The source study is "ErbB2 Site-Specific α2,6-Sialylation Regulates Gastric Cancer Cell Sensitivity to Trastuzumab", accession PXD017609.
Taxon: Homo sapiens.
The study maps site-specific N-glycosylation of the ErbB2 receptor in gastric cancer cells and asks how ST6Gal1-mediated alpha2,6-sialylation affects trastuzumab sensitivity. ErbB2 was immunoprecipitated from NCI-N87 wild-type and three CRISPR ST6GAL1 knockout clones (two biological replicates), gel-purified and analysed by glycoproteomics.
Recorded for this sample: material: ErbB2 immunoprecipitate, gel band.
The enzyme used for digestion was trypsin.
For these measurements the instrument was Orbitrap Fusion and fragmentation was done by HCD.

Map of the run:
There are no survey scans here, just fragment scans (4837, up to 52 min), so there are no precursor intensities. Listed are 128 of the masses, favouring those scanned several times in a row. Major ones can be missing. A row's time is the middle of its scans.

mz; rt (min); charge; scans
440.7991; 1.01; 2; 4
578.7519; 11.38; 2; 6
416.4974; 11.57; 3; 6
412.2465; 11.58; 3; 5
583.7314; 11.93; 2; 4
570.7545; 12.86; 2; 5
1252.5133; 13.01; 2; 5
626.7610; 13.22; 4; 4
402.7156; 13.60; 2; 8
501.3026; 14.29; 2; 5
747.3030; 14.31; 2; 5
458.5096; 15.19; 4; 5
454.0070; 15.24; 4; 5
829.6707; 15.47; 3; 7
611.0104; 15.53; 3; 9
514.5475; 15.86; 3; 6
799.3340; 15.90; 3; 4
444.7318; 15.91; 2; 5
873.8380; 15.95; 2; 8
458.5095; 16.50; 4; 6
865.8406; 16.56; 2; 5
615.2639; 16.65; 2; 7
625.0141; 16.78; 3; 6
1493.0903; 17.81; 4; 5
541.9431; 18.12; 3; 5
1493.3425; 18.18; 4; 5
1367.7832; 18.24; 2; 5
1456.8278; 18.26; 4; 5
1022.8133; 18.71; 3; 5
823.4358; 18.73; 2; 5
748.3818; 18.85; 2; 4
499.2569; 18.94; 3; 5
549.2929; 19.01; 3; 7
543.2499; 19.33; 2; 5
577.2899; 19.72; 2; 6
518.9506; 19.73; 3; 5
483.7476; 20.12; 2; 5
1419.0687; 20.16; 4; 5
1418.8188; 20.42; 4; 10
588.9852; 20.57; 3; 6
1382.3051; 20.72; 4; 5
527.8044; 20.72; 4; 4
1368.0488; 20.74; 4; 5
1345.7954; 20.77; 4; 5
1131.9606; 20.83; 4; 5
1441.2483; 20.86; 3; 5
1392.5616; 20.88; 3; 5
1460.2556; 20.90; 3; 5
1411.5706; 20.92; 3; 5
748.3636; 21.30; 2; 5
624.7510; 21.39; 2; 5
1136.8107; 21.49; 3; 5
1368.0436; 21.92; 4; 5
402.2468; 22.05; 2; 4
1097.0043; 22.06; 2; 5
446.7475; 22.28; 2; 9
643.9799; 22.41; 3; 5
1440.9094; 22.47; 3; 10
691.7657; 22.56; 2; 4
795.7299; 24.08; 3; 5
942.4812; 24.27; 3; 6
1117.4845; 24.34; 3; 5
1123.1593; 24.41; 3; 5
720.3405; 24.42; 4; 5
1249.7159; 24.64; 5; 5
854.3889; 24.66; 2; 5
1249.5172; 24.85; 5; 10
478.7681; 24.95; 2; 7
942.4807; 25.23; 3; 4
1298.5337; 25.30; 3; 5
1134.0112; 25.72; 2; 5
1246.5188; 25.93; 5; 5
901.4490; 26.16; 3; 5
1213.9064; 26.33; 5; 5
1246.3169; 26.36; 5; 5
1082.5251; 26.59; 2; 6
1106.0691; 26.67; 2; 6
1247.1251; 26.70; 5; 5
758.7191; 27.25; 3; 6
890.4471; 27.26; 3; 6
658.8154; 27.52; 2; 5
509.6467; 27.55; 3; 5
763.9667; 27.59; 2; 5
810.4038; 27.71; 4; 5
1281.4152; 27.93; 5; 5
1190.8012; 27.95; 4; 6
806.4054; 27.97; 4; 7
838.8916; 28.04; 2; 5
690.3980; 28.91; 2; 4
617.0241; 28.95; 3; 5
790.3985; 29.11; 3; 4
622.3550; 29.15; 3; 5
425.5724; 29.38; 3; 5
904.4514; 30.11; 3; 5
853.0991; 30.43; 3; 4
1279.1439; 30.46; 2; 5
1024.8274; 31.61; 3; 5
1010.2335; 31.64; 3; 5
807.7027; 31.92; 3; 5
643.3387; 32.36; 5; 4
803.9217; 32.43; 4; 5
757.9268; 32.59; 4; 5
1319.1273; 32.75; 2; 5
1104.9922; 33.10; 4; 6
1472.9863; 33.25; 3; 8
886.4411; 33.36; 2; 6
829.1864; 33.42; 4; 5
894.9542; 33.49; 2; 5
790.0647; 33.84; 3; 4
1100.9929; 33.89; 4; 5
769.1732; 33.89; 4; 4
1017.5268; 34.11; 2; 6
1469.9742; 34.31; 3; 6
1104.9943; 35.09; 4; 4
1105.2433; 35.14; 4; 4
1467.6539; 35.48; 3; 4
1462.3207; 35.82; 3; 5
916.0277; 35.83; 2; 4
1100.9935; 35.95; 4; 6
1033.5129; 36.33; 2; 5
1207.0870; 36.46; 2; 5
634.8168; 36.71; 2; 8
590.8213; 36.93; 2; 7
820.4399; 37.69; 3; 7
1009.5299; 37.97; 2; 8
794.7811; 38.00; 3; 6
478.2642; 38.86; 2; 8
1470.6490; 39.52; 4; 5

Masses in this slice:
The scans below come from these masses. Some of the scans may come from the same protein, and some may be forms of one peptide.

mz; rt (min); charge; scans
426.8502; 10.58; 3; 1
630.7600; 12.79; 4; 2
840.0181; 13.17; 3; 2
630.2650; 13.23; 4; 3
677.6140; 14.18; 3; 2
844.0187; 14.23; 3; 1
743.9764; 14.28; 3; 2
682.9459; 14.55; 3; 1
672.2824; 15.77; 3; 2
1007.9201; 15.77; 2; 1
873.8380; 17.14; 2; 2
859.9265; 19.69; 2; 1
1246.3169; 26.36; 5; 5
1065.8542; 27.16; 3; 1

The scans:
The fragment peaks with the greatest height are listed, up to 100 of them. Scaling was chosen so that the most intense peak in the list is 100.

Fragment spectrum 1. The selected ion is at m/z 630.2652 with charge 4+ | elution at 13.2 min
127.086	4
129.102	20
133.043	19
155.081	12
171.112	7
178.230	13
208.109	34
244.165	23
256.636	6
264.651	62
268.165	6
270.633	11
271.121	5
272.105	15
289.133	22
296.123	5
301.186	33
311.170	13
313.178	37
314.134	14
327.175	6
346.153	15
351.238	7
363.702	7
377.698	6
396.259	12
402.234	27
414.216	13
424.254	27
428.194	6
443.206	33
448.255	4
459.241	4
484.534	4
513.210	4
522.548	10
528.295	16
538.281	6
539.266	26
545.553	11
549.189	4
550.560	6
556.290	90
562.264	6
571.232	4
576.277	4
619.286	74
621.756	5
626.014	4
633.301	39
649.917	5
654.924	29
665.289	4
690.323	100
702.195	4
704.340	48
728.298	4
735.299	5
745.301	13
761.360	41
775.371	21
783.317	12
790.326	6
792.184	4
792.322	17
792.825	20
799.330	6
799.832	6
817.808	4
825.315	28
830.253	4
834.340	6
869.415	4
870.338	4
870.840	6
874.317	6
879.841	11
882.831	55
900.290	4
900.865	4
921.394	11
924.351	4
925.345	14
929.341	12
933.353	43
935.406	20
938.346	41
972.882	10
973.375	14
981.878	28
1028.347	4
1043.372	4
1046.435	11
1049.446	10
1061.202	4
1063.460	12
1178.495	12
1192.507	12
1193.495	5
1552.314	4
Peptide call: C[+57.0215]KGPLPTDC[+57.0215]C[+57.0215]HEQC[+71.0371]AAGC[+57.0215]TGPK [0.90]
Source protein: Receptor tyrosine-protein kinase erbB-2 (ERBB2, P04626)
What each peak is: 244.165 is y2, 301.186 is y3, 402.234 is y4, 562.264 is y5, 619.286 is y6, 690.323 is y7, 761.360 is y8, 935.406 is y9, 1063.460 is y10, 1192.507 is y11, 665.289 is y12²⁺, 745.301 is y13²⁺, 825.315 is y14²⁺, 882.831 is y15²⁺, 933.353 is y16²⁺, 981.878 is y17²⁺, 654.924 is y17³⁺, 289.133 is b2, 346.153 is b3, 443.206 is b4, 556.290 is b5, 327.175 is b6²⁺, 377.698 is b7²⁺, 869.415 is b8, 728.298 is b12²⁺, 792.322 is b13²⁺, 129.102 is y1-H2O, 1046.435 is y10-NH3, 874.317 is y15-NH3²⁺, 924.351 is y16-H2O²⁺, 972.882 is y17-H2O²⁺, 973.375 is y17-NH3²⁺, 271.121 is b2-H2O, 272.105 is b2-NH3, 538.281 is b5-H2O, 539.266 is b5-NH3, 783.317 is b13-H2O²⁺, 870.338 is b14-H2O²⁺, 870.840 is b14-NH3²⁺, 133.043 is a1, 528.295 is a5, 127.086 is int(GP-CO), 155.081 is int(GP), 268.165 is int(GPL), 296.123 is int(PTD-H2O), 314.134 is int(PTD), 396.259 is int(KGPL), 792.825 is b13²⁺ iso1

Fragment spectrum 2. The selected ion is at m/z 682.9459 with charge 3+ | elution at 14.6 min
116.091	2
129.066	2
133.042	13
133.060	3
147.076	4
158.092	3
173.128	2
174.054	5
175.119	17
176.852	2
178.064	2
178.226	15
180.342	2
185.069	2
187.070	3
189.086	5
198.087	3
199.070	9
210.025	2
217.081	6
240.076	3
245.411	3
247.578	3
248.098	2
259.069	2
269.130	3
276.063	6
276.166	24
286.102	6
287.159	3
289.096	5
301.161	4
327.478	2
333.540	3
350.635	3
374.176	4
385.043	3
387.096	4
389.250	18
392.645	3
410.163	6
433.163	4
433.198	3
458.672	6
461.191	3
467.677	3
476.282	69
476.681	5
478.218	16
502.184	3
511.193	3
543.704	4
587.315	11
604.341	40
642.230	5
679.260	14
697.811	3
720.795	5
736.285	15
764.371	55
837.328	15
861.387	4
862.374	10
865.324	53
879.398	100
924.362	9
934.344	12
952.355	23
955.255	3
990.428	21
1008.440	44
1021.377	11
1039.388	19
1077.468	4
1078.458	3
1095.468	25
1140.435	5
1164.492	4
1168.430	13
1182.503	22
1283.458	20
Peptide call: GSRC[+57.0215]W[+31.9898]GESSEDC[+57.0215]QSLTR [0.90]
Source protein: Receptor tyrosine-protein kinase erbB-2 (ERBB2, P04626)
What each peak is: 175.119 is y1, 276.166 is y2, 389.250 is y3, 476.282 is y4, 604.341 is y5, 764.371 is y6, 879.398 is y7, 1008.440 is y8, 1095.468 is y9, 1182.503 is y10, 301.161 is b3, 461.191 is b4, 679.260 is b5, 736.285 is b6, 865.324 is b7, 433.163 is b7²⁺, 952.355 is b8, 476.681 is b8²⁺, 1039.388 is b9, 1168.430 is b10, 1283.458 is b11, 642.230 is b11²⁺, 158.092 is y1-NH3, 587.315 is y5-NH3, 374.176 is y6-NH3²⁺, 861.387 is y7-H2O, 862.374 is y7-NH3, 990.428 is y8-H2O, 1077.468 is y9-H2O, 1164.492 is y10-H2O, 934.344 is b8-H2O, 467.677 is b8-H2O²⁺, 1021.377 is b9-H2O, 511.193 is b9-H2O²⁺, 433.198 is a4, 837.328 is a7, 924.362 is a8, 1140.435 is a10, 187.070 is int(GE), 189.086 is int(ES-CO), 199.070 is int(ES-H2O), 217.081 is int(ES), 276.063 is int(DC[+57.0215]), 289.096 is int(C[+57.0215]Q), 133.042 is imm. C(cam)

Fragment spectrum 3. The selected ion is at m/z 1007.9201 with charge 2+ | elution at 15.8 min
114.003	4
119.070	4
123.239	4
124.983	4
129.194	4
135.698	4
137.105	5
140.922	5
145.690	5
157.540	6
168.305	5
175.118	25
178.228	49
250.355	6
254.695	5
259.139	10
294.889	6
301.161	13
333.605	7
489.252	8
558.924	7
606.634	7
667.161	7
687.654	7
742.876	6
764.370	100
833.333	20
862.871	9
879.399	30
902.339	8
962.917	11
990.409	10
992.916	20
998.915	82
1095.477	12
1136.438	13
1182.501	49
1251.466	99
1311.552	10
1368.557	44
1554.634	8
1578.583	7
Against scan 2, this peptide measures about 31.99 Da lighter. The peaks in common include scan 2's b3, y1, y6, y7, y9 and y10. Shifted by that mass: that scan's b7 to 833.333, b10 to 1136.438, b11 to 1251.466.
Peptide call: GSRC[+57.0215]WGESSEDC[+57.0215]QSLTR [0.99]
Source protein: Receptor tyrosine-protein kinase erbB-2 (ERBB2, P04626)
What each peak is: 175.118 is y1, 764.370 is y6, 879.399 is y7, 1095.477 is y9, 1182.501 is y10, 1311.552 is y11, 1368.557 is y12, 1554.634 is y13, 301.161 is b3, 833.333 is b7, 1136.438 is b10, 1251.466 is b11, 259.139 is y2-NH3, 998.915 is prec-H2O²⁺

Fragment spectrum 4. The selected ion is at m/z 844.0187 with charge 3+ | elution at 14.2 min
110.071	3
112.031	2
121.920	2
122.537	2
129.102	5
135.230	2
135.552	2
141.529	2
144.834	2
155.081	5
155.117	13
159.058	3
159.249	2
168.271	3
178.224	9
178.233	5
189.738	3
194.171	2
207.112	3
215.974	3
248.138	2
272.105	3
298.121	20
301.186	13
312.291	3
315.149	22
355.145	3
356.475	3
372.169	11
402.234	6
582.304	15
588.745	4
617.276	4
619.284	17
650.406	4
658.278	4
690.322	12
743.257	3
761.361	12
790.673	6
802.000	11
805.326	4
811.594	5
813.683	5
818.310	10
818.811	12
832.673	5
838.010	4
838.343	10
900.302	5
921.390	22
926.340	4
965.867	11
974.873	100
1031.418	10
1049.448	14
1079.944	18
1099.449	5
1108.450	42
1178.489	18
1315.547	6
Compared with scan 1, the neutral mass is about 12.00 Da heavier. Shared peaks include scan 1's y3, y4, y6, y7 and y8.
Peptide call: [+26.0157]-C[+57.0215]KGPLPTDC[+57.0215]C[+57.0215]HEQC[+57.0215]AAGC[+57.0215]TGPK [0.55]; another sequence or form [0.45]
Source protein: Receptor tyrosine-protein kinase erbB-2 (ERBB2, P04626), if the peptide is right
What each peak is: 301.186 is y3, 402.234 is y4, 619.284 is y6, 690.322 is y7, 761.361 is y8, 921.390 is y9, 1049.448 is y10, 1178.489 is y11, 1315.547 is y12, 658.278 is y12²⁺, 818.310 is y14²⁺, 926.340 is y16²⁺, 974.873 is y17²⁺, 1031.418 is y18²⁺, 1079.944 is y19²⁺, 1108.450 is y20²⁺, 315.149 is b2, 372.169 is b3, 582.304 is b5, 805.326 is b13²⁺, 129.102 is y1-H2O, 965.867 is y17-H2O²⁺, 1099.449 is y20-H2O²⁺, 298.121 is b2-NH3, 355.145 is b3-NH3, 159.058 is a1, 838.010 is prec-H2O³⁺, 838.343 is prec-NH3³⁺, 155.081 is int(GP), 110.071 is imm. H, 818.811 is y14²⁺ iso1

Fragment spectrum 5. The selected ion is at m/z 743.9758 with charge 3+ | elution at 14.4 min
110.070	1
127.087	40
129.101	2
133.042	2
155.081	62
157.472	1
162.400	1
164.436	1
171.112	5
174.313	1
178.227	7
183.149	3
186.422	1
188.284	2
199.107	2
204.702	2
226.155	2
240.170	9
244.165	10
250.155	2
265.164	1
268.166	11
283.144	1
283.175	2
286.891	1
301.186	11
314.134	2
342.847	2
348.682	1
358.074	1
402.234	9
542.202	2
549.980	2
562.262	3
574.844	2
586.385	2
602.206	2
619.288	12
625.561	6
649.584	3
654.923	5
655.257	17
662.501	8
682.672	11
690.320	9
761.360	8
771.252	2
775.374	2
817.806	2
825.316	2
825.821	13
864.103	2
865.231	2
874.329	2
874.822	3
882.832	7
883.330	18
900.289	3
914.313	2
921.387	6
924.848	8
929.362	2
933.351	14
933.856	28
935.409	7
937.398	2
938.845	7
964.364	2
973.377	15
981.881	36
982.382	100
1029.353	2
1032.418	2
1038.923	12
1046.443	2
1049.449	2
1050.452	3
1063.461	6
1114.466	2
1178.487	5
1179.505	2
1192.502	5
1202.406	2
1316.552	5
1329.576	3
Relative to scan 1, the neutral mass is about 288.13 Da lighter. Shared peaks include scan 1's y7, y8, y11, y14²⁺, y15²⁺, y16²⁺, y17²⁺ and y17³⁺. Moved by the same mass: scan 1's b4 to 155.081 (b2 here), b5 to 268.166 (b3 here).
Peptide call: GPLPTDC[+57.0215]C[+57.0215]HE[+14.0157]QC[+57.0215]AAGC[+57.0215]TGPK [0.85]; another sequence or form [0.15]
Source protein: Receptor tyrosine-protein kinase erbB-2 (ERBB2, P04626)
What each peak is: 244.165 is y2, 301.186 is y3, 402.234 is y4, 562.262 is y5, 619.288 is y6, 690.320 is y7, 761.360 is y8, 921.387 is y9, 1049.449 is y10, 1192.502 is y11, 1329.576 is y12, 825.316 is y14²⁺, 882.832 is y15²⁺, 933.351 is y16²⁺, 981.881 is y17²⁺, 654.923 is y17³⁺, 155.081 is b2, 268.166 is b3, 129.101 is y1-H2O, 226.155 is y2-H2O, 283.175 is y3-H2O, 1032.418 is y10-NH3, 924.848 is y16-NH3²⁺, 973.377 is y17-NH3²⁺, 250.155 is b3-H2O, 825.821 is b15-H2O²⁺, 127.087 is a2, 240.170 is a3, 171.112 is int(PT-CO), 199.107 is int(PT), 314.134 is int(PTD), 771.252 is int(PTDC[+57.0215]C[+57.0215]H), 110.070 is imm. H, 133.042 is imm. C(cam), 933.856 is y16²⁺ iso1

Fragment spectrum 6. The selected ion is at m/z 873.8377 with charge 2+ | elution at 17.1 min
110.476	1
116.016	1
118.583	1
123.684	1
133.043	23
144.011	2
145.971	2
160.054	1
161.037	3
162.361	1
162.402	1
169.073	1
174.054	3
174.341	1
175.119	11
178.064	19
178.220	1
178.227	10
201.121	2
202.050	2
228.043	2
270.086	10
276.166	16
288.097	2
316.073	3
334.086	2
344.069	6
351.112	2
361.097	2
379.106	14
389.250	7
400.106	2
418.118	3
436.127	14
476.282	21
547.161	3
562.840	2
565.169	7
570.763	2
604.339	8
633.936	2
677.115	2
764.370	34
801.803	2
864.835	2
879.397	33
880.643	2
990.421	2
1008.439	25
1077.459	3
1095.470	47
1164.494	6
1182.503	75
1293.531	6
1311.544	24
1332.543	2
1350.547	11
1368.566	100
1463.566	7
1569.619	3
Against scan 2, this peptide measures about 300.16 Da lighter. The peaks in common include scan 2's y3, y4, y5, y6, y7, y8, y9 and y10. Moved by the same mass: scan 2's b5 to 379.106 (b2 here), b6 to 436.127 (b3 here), b7 to 565.169 (b4 here).
Peptide call: C[+57.0215]W[+31.9898]GESSEDC[+57.0215]QSLTR [0.90]
Source protein: Receptor tyrosine-protein kinase erbB-2 (ERBB2, P04626)
What each peak is: 175.119 is y1, 276.166 is y2, 389.250 is y3, 476.282 is y4, 604.339 is y5, 764.370 is y6, 879.397 is y7, 1008.439 is y8, 1095.470 is y9, 1182.503 is y10, 1311.544 is y11, 1368.566 is y12, 379.106 is b2, 436.127 is b3, 565.169 is b4, 990.421 is y8-H2O, 1077.459 is y9-H2O, 1164.494 is y10-H2O, 1293.531 is y11-H2O, 1350.547 is y12-H2O, 1569.619 is y13-NH3, 361.097 is b2-H2O, 418.118 is b3-H2O, 547.161 is b4-H2O, 133.043 is a1, 351.112 is a2, 864.835 is prec-H2O²⁺

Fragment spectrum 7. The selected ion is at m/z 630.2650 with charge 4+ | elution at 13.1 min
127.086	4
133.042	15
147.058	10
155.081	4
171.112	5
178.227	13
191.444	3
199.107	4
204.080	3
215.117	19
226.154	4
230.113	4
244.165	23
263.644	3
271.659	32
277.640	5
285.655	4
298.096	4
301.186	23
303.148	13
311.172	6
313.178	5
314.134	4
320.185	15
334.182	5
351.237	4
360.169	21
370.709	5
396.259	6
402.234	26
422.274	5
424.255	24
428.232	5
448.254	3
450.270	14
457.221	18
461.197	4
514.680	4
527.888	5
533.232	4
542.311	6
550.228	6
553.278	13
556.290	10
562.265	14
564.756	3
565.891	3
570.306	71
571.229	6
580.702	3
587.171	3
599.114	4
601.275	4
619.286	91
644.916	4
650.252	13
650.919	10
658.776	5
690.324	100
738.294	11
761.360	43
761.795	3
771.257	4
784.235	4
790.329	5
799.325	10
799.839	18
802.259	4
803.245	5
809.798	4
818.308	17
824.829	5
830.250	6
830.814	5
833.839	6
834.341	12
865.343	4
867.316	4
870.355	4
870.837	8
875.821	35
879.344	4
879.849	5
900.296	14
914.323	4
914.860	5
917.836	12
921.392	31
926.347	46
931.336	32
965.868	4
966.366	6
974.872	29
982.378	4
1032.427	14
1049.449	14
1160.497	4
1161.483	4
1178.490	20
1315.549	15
Against scan 5, the neutral mass is about 288.13 Da heavier. The peaks in common include that scan's y3, y4, y5, y6, y7, y8, y9 and y10.
Peptide call: C[+57.0215]K[+14.0157]GPLPTDC[+57.0215]C[+57.0215]HEQC[+57.0215]AAGC[+57.0215]TGPK [0.90]
Source protein: Receptor tyrosine-protein kinase erbB-2 (ERBB2, P04626)
What each peak is: 244.165 is y2, 301.186 is y3, 402.234 is y4, 562.265 is y5, 619.286 is y6, 690.324 is y7, 761.360 is y8, 921.392 is y9, 461.197 is y9²⁺, 1049.449 is y10, 1178.490 is y11, 1315.549 is y12, 738.294 is y13²⁺, 818.308 is y14²⁺, 875.821 is y15²⁺, 926.347 is y16²⁺, 974.872 is y17²⁺, 650.252 is y17³⁺, 303.148 is b2, 360.169 is b3, 457.221 is b4, 570.306 is b5, 285.655 is b5²⁺, 334.182 is b6²⁺, 799.325 is b13²⁺, 879.344 is b14²⁺, 914.860 is b15²⁺, 226.154 is y2-H2O, 601.275 is y6-H2O, 1032.427 is y10-NH3, 809.798 is y14-NH3²⁺, 867.316 is y15-NH3²⁺, 917.836 is y16-NH3²⁺, 965.868 is y17-H2O²⁺, 966.366 is y17-NH3²⁺, 553.278 is b5-NH3, 790.329 is b13-H2O²⁺, 870.837 is b14-NH3²⁺, 133.042 is a1, 542.311 is a5, 127.086 is int(GP-CO), 155.081 is int(GP), 171.112 is int(PT-CO), 199.107 is int(PT), 298.096 is int(C[+57.0215]H), 314.134 is int(PTD), 587.171 is int(C[+57.0215]C[+57.0215]HE), 771.257 is int(PTDC[+57.0215]C[+57.0215]H), 879.849 is b14²⁺ iso1

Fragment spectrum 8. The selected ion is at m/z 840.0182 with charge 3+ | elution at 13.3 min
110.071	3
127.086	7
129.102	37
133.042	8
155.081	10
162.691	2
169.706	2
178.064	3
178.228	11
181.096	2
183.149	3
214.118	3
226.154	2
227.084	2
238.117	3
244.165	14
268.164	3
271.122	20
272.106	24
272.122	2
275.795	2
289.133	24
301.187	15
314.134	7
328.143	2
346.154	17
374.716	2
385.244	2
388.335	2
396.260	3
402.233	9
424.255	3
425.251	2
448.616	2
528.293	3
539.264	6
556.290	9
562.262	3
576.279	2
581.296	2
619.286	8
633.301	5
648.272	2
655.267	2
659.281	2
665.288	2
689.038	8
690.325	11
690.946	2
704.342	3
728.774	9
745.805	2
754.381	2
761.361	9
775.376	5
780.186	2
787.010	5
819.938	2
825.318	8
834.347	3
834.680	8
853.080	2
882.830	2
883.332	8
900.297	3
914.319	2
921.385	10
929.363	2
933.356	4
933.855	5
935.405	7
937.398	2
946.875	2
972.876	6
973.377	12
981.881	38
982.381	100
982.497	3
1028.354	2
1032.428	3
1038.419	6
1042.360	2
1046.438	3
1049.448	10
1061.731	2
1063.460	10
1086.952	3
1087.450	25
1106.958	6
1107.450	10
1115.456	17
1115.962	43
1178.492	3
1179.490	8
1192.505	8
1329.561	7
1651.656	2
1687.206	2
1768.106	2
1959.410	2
The same neutral mass as scan 7, at another charge and at about the same time. A modification may sit on another residue here, which would move the fragments between the two sites. Recurring here: scan 7's y3, y4, y5, y6, y7, y8, y9 and y10.
Peptide call: C[+57.0215]KGPLPTDC[+57.0215]C[+57.0215]HE[+14.0157]QC[+57.0215]AAGC[+57.0215]TGPK [0.80]; another sequence or form [0.20]
Source protein: Receptor tyrosine-protein kinase erbB-2 (ERBB2, P04626), if the peptide is right
What each peak is: 244.165 is y2, 301.187 is y3, 402.233 is y4, 562.262 is y5, 619.286 is y6, 690.325 is y7, 761.361 is y8, 921.385 is y9, 1049.448 is y10, 1192.505 is y11, 1329.561 is y12, 665.288 is y12²⁺, 825.318 is y14²⁺, 882.830 is y15²⁺, 933.356 is y16²⁺, 981.881 is y17²⁺, 1038.419 is y18²⁺, 1086.952 is y19²⁺, 1115.456 is y20²⁺, 1179.490 is y21²⁺, 289.133 is b2, 346.154 is b3, 556.290 is b5, 754.381 is b7, 129.102 is y1-H2O, 226.154 is y2-H2O, 1032.428 is y10-NH3, 972.876 is y17-H2O²⁺, 973.377 is y17-NH3²⁺, 1106.958 is y20-NH3²⁺, 271.122 is b2-H2O, 272.106 is b2-NH3, 328.143 is b3-H2O, 539.264 is b5-NH3, 655.267 is b11-NH3²⁺, 133.042 is a1, 528.293 is a5, 834.347 is prec-NH3³⁺, 127.086 is int(GP-CO), 155.081 is int(GP), 268.164 is int(GPL), 272.122 is int(E[+14.0157]Q), 314.134 is int(PTD), 396.260 is int(KGPL), 110.071 is imm. H, 834.680 is prec-NH3³⁺ iso1, 933.855 is y16²⁺ iso1, 1107.450 is y20-NH3²⁺ iso1, 1115.962 is y20²⁺ iso1

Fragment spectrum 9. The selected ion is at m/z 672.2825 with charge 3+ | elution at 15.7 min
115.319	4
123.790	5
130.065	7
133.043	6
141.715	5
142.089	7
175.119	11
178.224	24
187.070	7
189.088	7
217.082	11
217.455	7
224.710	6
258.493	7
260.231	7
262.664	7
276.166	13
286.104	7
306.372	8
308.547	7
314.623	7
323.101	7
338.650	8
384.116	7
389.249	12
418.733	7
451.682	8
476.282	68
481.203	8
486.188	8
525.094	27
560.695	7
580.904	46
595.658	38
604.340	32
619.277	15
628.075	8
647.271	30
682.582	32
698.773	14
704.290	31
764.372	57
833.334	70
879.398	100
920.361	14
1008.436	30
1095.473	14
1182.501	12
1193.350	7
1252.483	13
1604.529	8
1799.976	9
The same neutral mass as scan 3, at another charge and at about the same time. The peaks in common include that scan's b7, y1, y6, y7, y9 and y10.
Peptide call: GSRC[+57.0215]WGESSEDC[+57.0215]QSLTR [0.99]
Source protein: Receptor tyrosine-protein kinase erbB-2 (ERBB2, P04626)
What each peak is: 175.119 is y1, 276.166 is y2, 389.249 is y3, 476.282 is y4, 604.340 is y5, 764.372 is y6, 879.398 is y7, 1008.436 is y8, 1095.473 is y9, 1182.501 is y10, 647.271 is b5, 704.290 is b6, 833.334 is b7, 920.361 is b8, 451.682 is b8-H2O²⁺, 619.277 is a5, 187.070 is int(GE), 189.088 is int(ES-CO), 217.082 is int(ES), 133.043 is imm. C(cam)

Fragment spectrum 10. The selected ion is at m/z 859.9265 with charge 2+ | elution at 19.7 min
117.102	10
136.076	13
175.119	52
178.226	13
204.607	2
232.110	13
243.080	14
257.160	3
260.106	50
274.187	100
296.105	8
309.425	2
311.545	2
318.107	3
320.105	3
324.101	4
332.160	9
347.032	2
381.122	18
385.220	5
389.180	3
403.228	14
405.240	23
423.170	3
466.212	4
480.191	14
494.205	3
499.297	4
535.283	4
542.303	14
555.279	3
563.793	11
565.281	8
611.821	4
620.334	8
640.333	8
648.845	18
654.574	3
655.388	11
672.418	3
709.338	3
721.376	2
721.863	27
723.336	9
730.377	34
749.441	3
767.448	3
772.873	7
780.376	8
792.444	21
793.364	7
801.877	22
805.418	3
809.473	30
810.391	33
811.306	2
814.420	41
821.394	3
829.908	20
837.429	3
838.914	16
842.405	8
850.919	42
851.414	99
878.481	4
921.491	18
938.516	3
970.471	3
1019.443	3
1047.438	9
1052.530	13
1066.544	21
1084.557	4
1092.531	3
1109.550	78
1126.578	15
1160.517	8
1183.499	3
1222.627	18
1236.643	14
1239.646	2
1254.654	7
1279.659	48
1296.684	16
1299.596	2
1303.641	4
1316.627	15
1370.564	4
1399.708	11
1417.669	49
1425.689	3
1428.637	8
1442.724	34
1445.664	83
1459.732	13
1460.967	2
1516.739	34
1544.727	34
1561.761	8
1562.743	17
Peptide call: VC[+57.0215]YGLGMEHLREVR [0.99]
Source protein: Receptor tyrosine-protein kinase erbB-2 (ERBB2, P04626)
What each peak is: 175.119 is y1, 274.187 is y2, 403.228 is y3, 672.418 is y5, 809.473 is y6, 938.516 is y7, 535.283 is y8²⁺, 1126.578 is y9, 563.793 is y9²⁺, 620.334 is y10²⁺, 1296.684 is y11, 648.845 is y11²⁺, 730.377 is y12²⁺, 810.391 is y13²⁺, 260.106 is b2, 423.170 is b3, 480.191 is b4, 1047.438 is b9, 1160.517 is b10, 1316.627 is b11, 1445.664 is b12, 723.336 is b12²⁺, 1544.727 is b13, 772.873 is b13²⁺, 257.160 is y2-NH3, 385.220 is y3-H2O, 542.303 is y4-NH3, 655.388 is y5-NH3, 792.444 is y6-NH3, 921.491 is y7-NH3, 1052.530 is y8-NH3, 1109.550 is y9-NH3, 555.279 is y9-NH3²⁺, 1222.627 is y10-NH3, 611.821 is y10-NH3²⁺, 1279.659 is y11-NH3, 640.333 is y11-NH3²⁺, 1442.724 is y12-NH3, 721.376 is y12-H2O²⁺, 721.863 is y12-NH3²⁺, 801.877 is y13-NH3²⁺, 1299.596 is b11-NH3, 1428.637 is b12-NH3, 232.110 is a2, 1019.443 is a9, 1417.669 is a12, 1516.739 is a13, 850.919 is prec-H2O²⁺, 851.414 is prec-NH3²⁺, 296.105 is int(C[+57.0215]Y-CO), 324.101 is int(C[+57.0215]Y), 381.122 is int(C[+57.0215]YG), 494.205 is int(C[+57.0215]YGL), 136.076 is imm. Y

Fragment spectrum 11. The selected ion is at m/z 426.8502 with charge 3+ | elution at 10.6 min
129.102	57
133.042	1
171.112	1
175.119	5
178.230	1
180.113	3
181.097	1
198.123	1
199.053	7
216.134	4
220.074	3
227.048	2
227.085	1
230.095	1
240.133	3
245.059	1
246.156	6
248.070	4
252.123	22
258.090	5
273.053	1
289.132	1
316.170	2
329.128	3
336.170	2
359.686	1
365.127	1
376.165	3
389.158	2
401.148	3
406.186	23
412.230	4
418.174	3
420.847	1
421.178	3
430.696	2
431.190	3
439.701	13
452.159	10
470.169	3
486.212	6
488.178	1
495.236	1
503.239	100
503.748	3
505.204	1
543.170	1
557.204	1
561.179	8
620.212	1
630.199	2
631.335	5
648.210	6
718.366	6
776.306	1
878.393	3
Peptide call: C[+39.9949]EKC[+57.0215]SKPC[+57.0215]AR [0.75]; another sequence or form [0.25]
Source protein: Receptor tyrosine-protein kinase erbB-2 (ERBB2, P04626), if the peptide is right
What each peak is: 175.119 is y1, 246.156 is y2, 406.186 is y3, 503.239 is y4, 252.123 is y4²⁺, 631.335 is y5, 316.170 is y5²⁺, 718.366 is y6, 359.686 is y6²⁺, 878.393 is y7, 439.701 is y7²⁺, 503.748 is y8²⁺, 336.170 is y8³⁺, 273.053 is b2, 401.148 is b3, 561.179 is b4, 648.210 is b5, 776.306 is b6, 389.158 is y3-NH3, 486.212 is y4-NH3, 430.696 is y7-H2O²⁺, 431.190 is y7-NH3²⁺, 495.236 is y8-NH3²⁺, 543.170 is b4-H2O, 630.199 is b5-H2O, 245.059 is a2, 620.212 is a5, 420.847 is prec-H2O³⁺, 421.178 is prec-NH3³⁺, 198.123 is int(SK-H2O), 216.134 is int(SK), 220.074 is int(C[+57.0215]S-CO), 230.095 is int(PC[+57.0215]-CO), 248.070 is int(C[+57.0215]S), 258.090 is int(PC[+57.0215]), 289.132 is int(KC[+57.0215]), 329.128 is int(PC[+57.0215]A), 376.165 is int(KC[+57.0215]S), 418.174 is int(EKC[+57.0215]), 505.204 is int(EKC[+57.0215]S), 133.042 is imm. C(cam)

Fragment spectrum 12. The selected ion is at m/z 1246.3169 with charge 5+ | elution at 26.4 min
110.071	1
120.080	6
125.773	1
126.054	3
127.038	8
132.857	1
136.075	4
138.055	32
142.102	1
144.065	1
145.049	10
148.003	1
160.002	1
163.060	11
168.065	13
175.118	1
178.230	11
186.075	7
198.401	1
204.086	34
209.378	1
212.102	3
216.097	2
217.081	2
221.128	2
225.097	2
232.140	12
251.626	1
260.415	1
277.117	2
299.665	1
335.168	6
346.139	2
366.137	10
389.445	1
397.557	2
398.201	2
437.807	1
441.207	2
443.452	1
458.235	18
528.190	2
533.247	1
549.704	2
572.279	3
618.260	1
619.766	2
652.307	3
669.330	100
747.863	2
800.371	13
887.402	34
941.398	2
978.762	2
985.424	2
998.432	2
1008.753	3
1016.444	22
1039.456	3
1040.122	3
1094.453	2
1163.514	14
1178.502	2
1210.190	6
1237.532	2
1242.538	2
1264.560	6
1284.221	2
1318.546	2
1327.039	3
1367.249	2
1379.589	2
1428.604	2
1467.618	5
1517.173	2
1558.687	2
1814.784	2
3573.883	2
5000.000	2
Peptide call: HSDC[+57.0215]LAC[+57.0215]LHFNHSGIC[+57.0215]ELHC[+57.0215]PALVTYNTDTFESM[+15.9949]PNPEGR plus an N-glycan near 1525 Da; its composition is open [0.90]
Source protein: Receptor tyrosine-protein kinase erbB-2 (ERBB2, P04626)
What each peak is: 175.118 is y1, 232.140 is y2, 458.235 is y4, 572.279 is y5, 669.330 is y6, 335.168 is y6²⁺, 985.424 is y25³⁺, 225.097 is b2, 1094.453 is b9, 441.207 is y4-NH3, 652.307 is y6-NH3, 138.055 is oxonium HexNAc fragment, 144.065 is oxonium HexNAc fragment, 168.065 is oxonium HexNAc-2H2O, 186.075 is oxonium HexNAc-H2O, 204.086 is oxonium HexNAc, 366.137 is oxonium HexHexNAc, 528.190 is oxonium Hex2HexNAc, 941.398 is Y0⁵⁺, 1318.546 is Y3⁴⁺, 212.102 is int(PN), 216.097 is int(NT), 217.081 is int(TD), 277.117 is int(FE), 110.071 is imm. H, 120.080 is imm. F, 136.075 is imm. Y

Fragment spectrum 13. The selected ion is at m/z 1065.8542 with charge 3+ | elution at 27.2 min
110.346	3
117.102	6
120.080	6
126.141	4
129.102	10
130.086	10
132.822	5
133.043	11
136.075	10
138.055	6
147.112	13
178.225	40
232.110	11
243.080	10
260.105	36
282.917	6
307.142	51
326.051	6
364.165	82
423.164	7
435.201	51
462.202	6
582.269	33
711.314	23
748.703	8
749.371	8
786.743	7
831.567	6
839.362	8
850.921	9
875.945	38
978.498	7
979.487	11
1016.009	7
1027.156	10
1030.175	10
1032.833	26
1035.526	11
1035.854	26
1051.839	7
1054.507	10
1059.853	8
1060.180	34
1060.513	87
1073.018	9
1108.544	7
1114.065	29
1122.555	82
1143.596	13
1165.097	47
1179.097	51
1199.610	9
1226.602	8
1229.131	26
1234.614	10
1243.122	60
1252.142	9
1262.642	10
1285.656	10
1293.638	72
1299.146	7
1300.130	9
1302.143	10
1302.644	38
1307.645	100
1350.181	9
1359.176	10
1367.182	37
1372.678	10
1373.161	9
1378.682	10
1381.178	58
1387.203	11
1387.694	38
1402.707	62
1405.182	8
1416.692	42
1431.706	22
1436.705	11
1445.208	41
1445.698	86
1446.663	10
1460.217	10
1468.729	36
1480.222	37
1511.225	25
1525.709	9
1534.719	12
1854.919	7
Compared with scan 10, this peptide measures about 1476.70 Da heavier. The peaks in common include that scan's b2 and b3. Shifted by that mass, divided by the ion's charge: scan 10's y9²⁺ to 1302.143 (y23²⁺ here), y11²⁺ to 1387.203 (y25²⁺ here), y12²⁺ to 1468.729 (y26²⁺ here).
Peptide call: VC[+57.0215]YGLGMEHLREVRAVTSANIQEFAGC[+57.0215]K [0.99]
Source protein: Receptor tyrosine-protein kinase erbB-2 (ERBB2, P04626)
What each peak is: 147.112 is y1, 307.142 is y2, 364.165 is y3, 435.201 is y4, 582.269 is y5, 711.314 is y6, 839.362 is y7, 875.945 is y16²⁺, 1143.596 is y20²⁺, 1302.143 is y23²⁺, 1387.203 is y25²⁺, 1468.729 is y26²⁺, 979.487 is y26³⁺, 1032.833 is y27³⁺, 260.105 is b2, 423.164 is b3, 850.921 is b14²⁺, 1122.555 is b20²⁺, 1179.097 is b21²⁺, 1243.122 is b22²⁺, 1307.645 is b23²⁺, 1381.178 is b24²⁺, 1416.692 is b25²⁺, 1445.208 is b26²⁺, 129.102 is y1-H2O, 130.086 is y1-NH3, 1199.610 is y21-NH3²⁺, 1293.638 is y23-NH3²⁺, 1350.181 is y24-NH3²⁺, 1378.682 is y25-NH3²⁺, 1460.217 is y26-NH3²⁺, 1234.614 is b22-NH3²⁺, 1299.146 is b23-NH3²⁺, 1372.678 is b24-NH3²⁺, 1436.705 is b26-NH3²⁺, 232.110 is a2, 1059.853 is prec-H2O³⁺, 1060.180 is prec-NH3³⁺, 120.080 is imm. F, 133.043 is imm. C(cam), 136.075 is imm. Y, 1060.513 is prec-NH3³⁺ iso1, 1445.698 is b26²⁺ iso1

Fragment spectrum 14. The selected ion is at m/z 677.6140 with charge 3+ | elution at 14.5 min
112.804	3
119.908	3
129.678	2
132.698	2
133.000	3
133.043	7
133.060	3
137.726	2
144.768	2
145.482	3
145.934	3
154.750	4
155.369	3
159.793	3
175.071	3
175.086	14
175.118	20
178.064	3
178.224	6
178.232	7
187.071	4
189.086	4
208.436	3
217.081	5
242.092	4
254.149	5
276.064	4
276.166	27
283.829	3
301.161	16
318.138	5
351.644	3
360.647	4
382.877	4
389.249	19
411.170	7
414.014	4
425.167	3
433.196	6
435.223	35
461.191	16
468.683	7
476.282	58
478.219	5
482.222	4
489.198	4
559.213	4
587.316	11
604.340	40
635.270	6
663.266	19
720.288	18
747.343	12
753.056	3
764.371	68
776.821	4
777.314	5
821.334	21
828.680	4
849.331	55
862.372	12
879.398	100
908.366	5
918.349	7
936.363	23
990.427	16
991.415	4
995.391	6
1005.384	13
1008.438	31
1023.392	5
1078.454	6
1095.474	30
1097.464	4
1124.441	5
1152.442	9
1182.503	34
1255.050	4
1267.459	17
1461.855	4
Compared with scan 9, the neutral mass is about 15.99 Da heavier. Shared peaks include scan 9's y3, y4, y5, y6, y7, y8, y9 and y10. Shifted by that mass: that scan's b5 to 663.266, b6 to 720.288, b7 to 849.331, b8 to 936.363.
Peptide call: GSRC[+57.0215]W[+15.9949]GESSEDC[+57.0215]QSLTR [0.90]
Source protein: Receptor tyrosine-protein kinase erbB-2 (ERBB2, P04626)
What each peak is: 175.118 is y1, 276.166 is y2, 389.249 is y3, 476.282 is y4, 604.340 is y5, 764.371 is y6, 879.398 is y7, 1008.438 is y8, 1095.474 is y9, 1182.503 is y10, 301.161 is b3, 461.191 is b4, 663.266 is b5, 720.288 is b6, 360.647 is b6²⁺, 849.331 is b7, 425.167 is b7²⁺, 936.363 is b8, 468.683 is b8²⁺, 1023.392 is b9, 1152.442 is b10, 1267.459 is b11, 587.316 is y5-NH3, 747.343 is y6-NH3, 862.372 is y7-NH3, 990.427 is y8-H2O, 991.415 is y8-NH3, 1078.454 is y9-NH3, 776.821 is y13-H2O²⁺, 777.314 is y13-NH3²⁺, 351.644 is b6-H2O²⁺, 918.349 is b8-H2O, 1005.384 is b9-H2O, 433.196 is a4, 635.270 is a5, 821.334 is a7, 908.366 is a8, 995.391 is a9, 1124.441 is a10, 175.071 is int(SS), 187.071 is int(GE), 189.086 is int(ES-CO), 217.081 is int(ES), 276.064 is int(DC[+57.0215]), 133.043 is imm. C(cam)

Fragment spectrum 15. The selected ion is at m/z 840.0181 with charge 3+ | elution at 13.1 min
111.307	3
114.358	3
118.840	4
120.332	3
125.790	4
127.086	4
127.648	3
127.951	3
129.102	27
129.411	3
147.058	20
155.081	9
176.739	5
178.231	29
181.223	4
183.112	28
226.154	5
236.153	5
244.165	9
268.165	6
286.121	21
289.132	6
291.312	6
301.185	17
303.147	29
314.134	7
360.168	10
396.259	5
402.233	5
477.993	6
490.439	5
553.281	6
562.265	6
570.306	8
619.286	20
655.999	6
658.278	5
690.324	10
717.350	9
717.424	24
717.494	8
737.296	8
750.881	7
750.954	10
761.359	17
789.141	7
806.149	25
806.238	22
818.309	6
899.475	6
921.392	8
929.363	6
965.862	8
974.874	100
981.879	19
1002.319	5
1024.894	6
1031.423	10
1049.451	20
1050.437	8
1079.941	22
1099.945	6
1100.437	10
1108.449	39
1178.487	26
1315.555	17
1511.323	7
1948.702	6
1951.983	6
Same neutral mass as scan 7, at another charge and at about the same time. Shared peaks include that scan's y7, y8, y9, y10, y11, y12, y14²⁺ and y17²⁺.
Peptide call: C[+57.0215]K[+14.0157]GPLPTDC[+57.0215]C[+57.0215]HEQC[+57.0215]AAGC[+57.0215]TGPK [0.90]
Source protein: Receptor tyrosine-protein kinase erbB-2 (ERBB2, P04626)
What each peak is: 244.165 is y2, 301.185 is y3, 402.233 is y4, 562.265 is y5, 619.286 is y6, 690.324 is y7, 761.359 is y8, 921.392 is y9, 1049.451 is y10, 1178.487 is y11, 1315.555 is y12, 658.278 is y12²⁺, 818.309 is y14²⁺, 974.874 is y17²⁺, 1031.423 is y18²⁺, 1079.941 is y19²⁺, 1108.449 is y20²⁺, 303.147 is b2, 360.168 is b3, 570.306 is b5, 129.102 is y1-H2O, 226.154 is y2-H2O, 965.862 is y17-H2O²⁺, 1099.945 is y20-NH3²⁺, 286.121 is b2-NH3, 553.281 is b5-NH3, 1100.437 is b19-H2O²⁺, 127.086 is int(GP-CO), 155.081 is int(GP), 268.165 is int(GPL), 314.134 is int(PTD)

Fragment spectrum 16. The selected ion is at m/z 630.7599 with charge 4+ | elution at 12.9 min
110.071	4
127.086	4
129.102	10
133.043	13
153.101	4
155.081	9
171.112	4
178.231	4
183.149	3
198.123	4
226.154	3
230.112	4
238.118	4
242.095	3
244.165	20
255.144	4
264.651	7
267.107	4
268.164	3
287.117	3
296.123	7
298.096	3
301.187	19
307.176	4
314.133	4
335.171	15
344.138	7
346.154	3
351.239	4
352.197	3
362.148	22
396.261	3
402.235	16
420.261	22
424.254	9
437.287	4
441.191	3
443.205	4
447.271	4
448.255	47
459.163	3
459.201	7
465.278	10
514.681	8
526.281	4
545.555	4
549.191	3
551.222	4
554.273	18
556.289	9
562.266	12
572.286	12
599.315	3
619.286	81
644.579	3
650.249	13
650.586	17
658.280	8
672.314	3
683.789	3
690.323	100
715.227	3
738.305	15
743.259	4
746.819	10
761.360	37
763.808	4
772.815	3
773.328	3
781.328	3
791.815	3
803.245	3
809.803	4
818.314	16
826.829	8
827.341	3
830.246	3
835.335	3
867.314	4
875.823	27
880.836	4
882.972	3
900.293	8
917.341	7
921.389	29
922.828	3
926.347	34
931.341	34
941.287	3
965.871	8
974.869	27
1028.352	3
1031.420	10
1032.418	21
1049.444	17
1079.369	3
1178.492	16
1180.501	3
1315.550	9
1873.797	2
Peptide call: unidentified

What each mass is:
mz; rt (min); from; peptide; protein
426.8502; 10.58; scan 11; C[+39.9949]EKC[+57.0215]SKPC[+57.0215]AR (uncertain); ERBB2, if the peptide is right
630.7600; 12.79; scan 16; no label; -
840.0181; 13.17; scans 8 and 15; C[+57.0215]K[+14.0157]GPLPTDC[+57.0215]C[+57.0215]HEQC[+57.0215]AAGC[+57.0215]TGPK; ERBB2
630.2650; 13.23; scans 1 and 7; C[+57.0215]KGPLPTDC[+57.0215]C[+57.0215]HEQC[+71.0371]AAGC[+57.0215]TGPK; ERBB2
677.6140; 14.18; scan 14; GSRC[+57.0215]W[+15.9949]GESSEDC[+57.0215]QSLTR; ERBB2
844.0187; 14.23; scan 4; [+26.0157]-C[+57.0215]KGPLPTDC[+57.0215]C[+57.0215]HEQC[+57.0215]AAGC[+57.0215]TGPK (uncertain); ERBB2, if the peptide is right
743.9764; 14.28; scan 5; GPLPTDC[+57.0215]C[+57.0215]HE[+14.0157]QC[+57.0215]AAGC[+57.0215]TGPK; ERBB2
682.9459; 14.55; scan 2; GSRC[+57.0215]W[+31.9898]GESSEDC[+57.0215]QSLTR; ERBB2
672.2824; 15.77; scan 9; GSRC[+57.0215]WGESSEDC[+57.0215]QSLTR; ERBB2
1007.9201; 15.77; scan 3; GSRC[+57.0215]WGESSEDC[+57.0215]QSLTR; ERBB2
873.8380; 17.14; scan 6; C[+57.0215]W[+31.9898]GESSEDC[+57.0215]QSLTR; ERBB2
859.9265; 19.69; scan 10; VC[+57.0215]YGLGMEHLREVR; ERBB2
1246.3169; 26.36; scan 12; HSDC[+57.0215]LAC[+57.0215]LHFNHSGIC[+57.0215]ELHC[+57.0215]PALVTYNTDTFESM[+15.9949]PNPEGR, glycosylated (about 1525 Da of glycan, composition uncertain); ERBB2
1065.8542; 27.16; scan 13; VC[+57.0215]YGLGMEHLREVRAVTSANIQEFAGC[+57.0215]K; ERBB2

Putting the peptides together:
- Scans 1, 2, 3, 5, 6, 7, 9, 10, 12, 13, 14 and 15: 7 peptides of Receptor tyrosine-protein kinase erbB-2 (ERBB2, P04626). These scans cover residues 201-217, 227-288 and 341-368 of its 1255 residues. Scans 4, 8 and 11 may belong here too.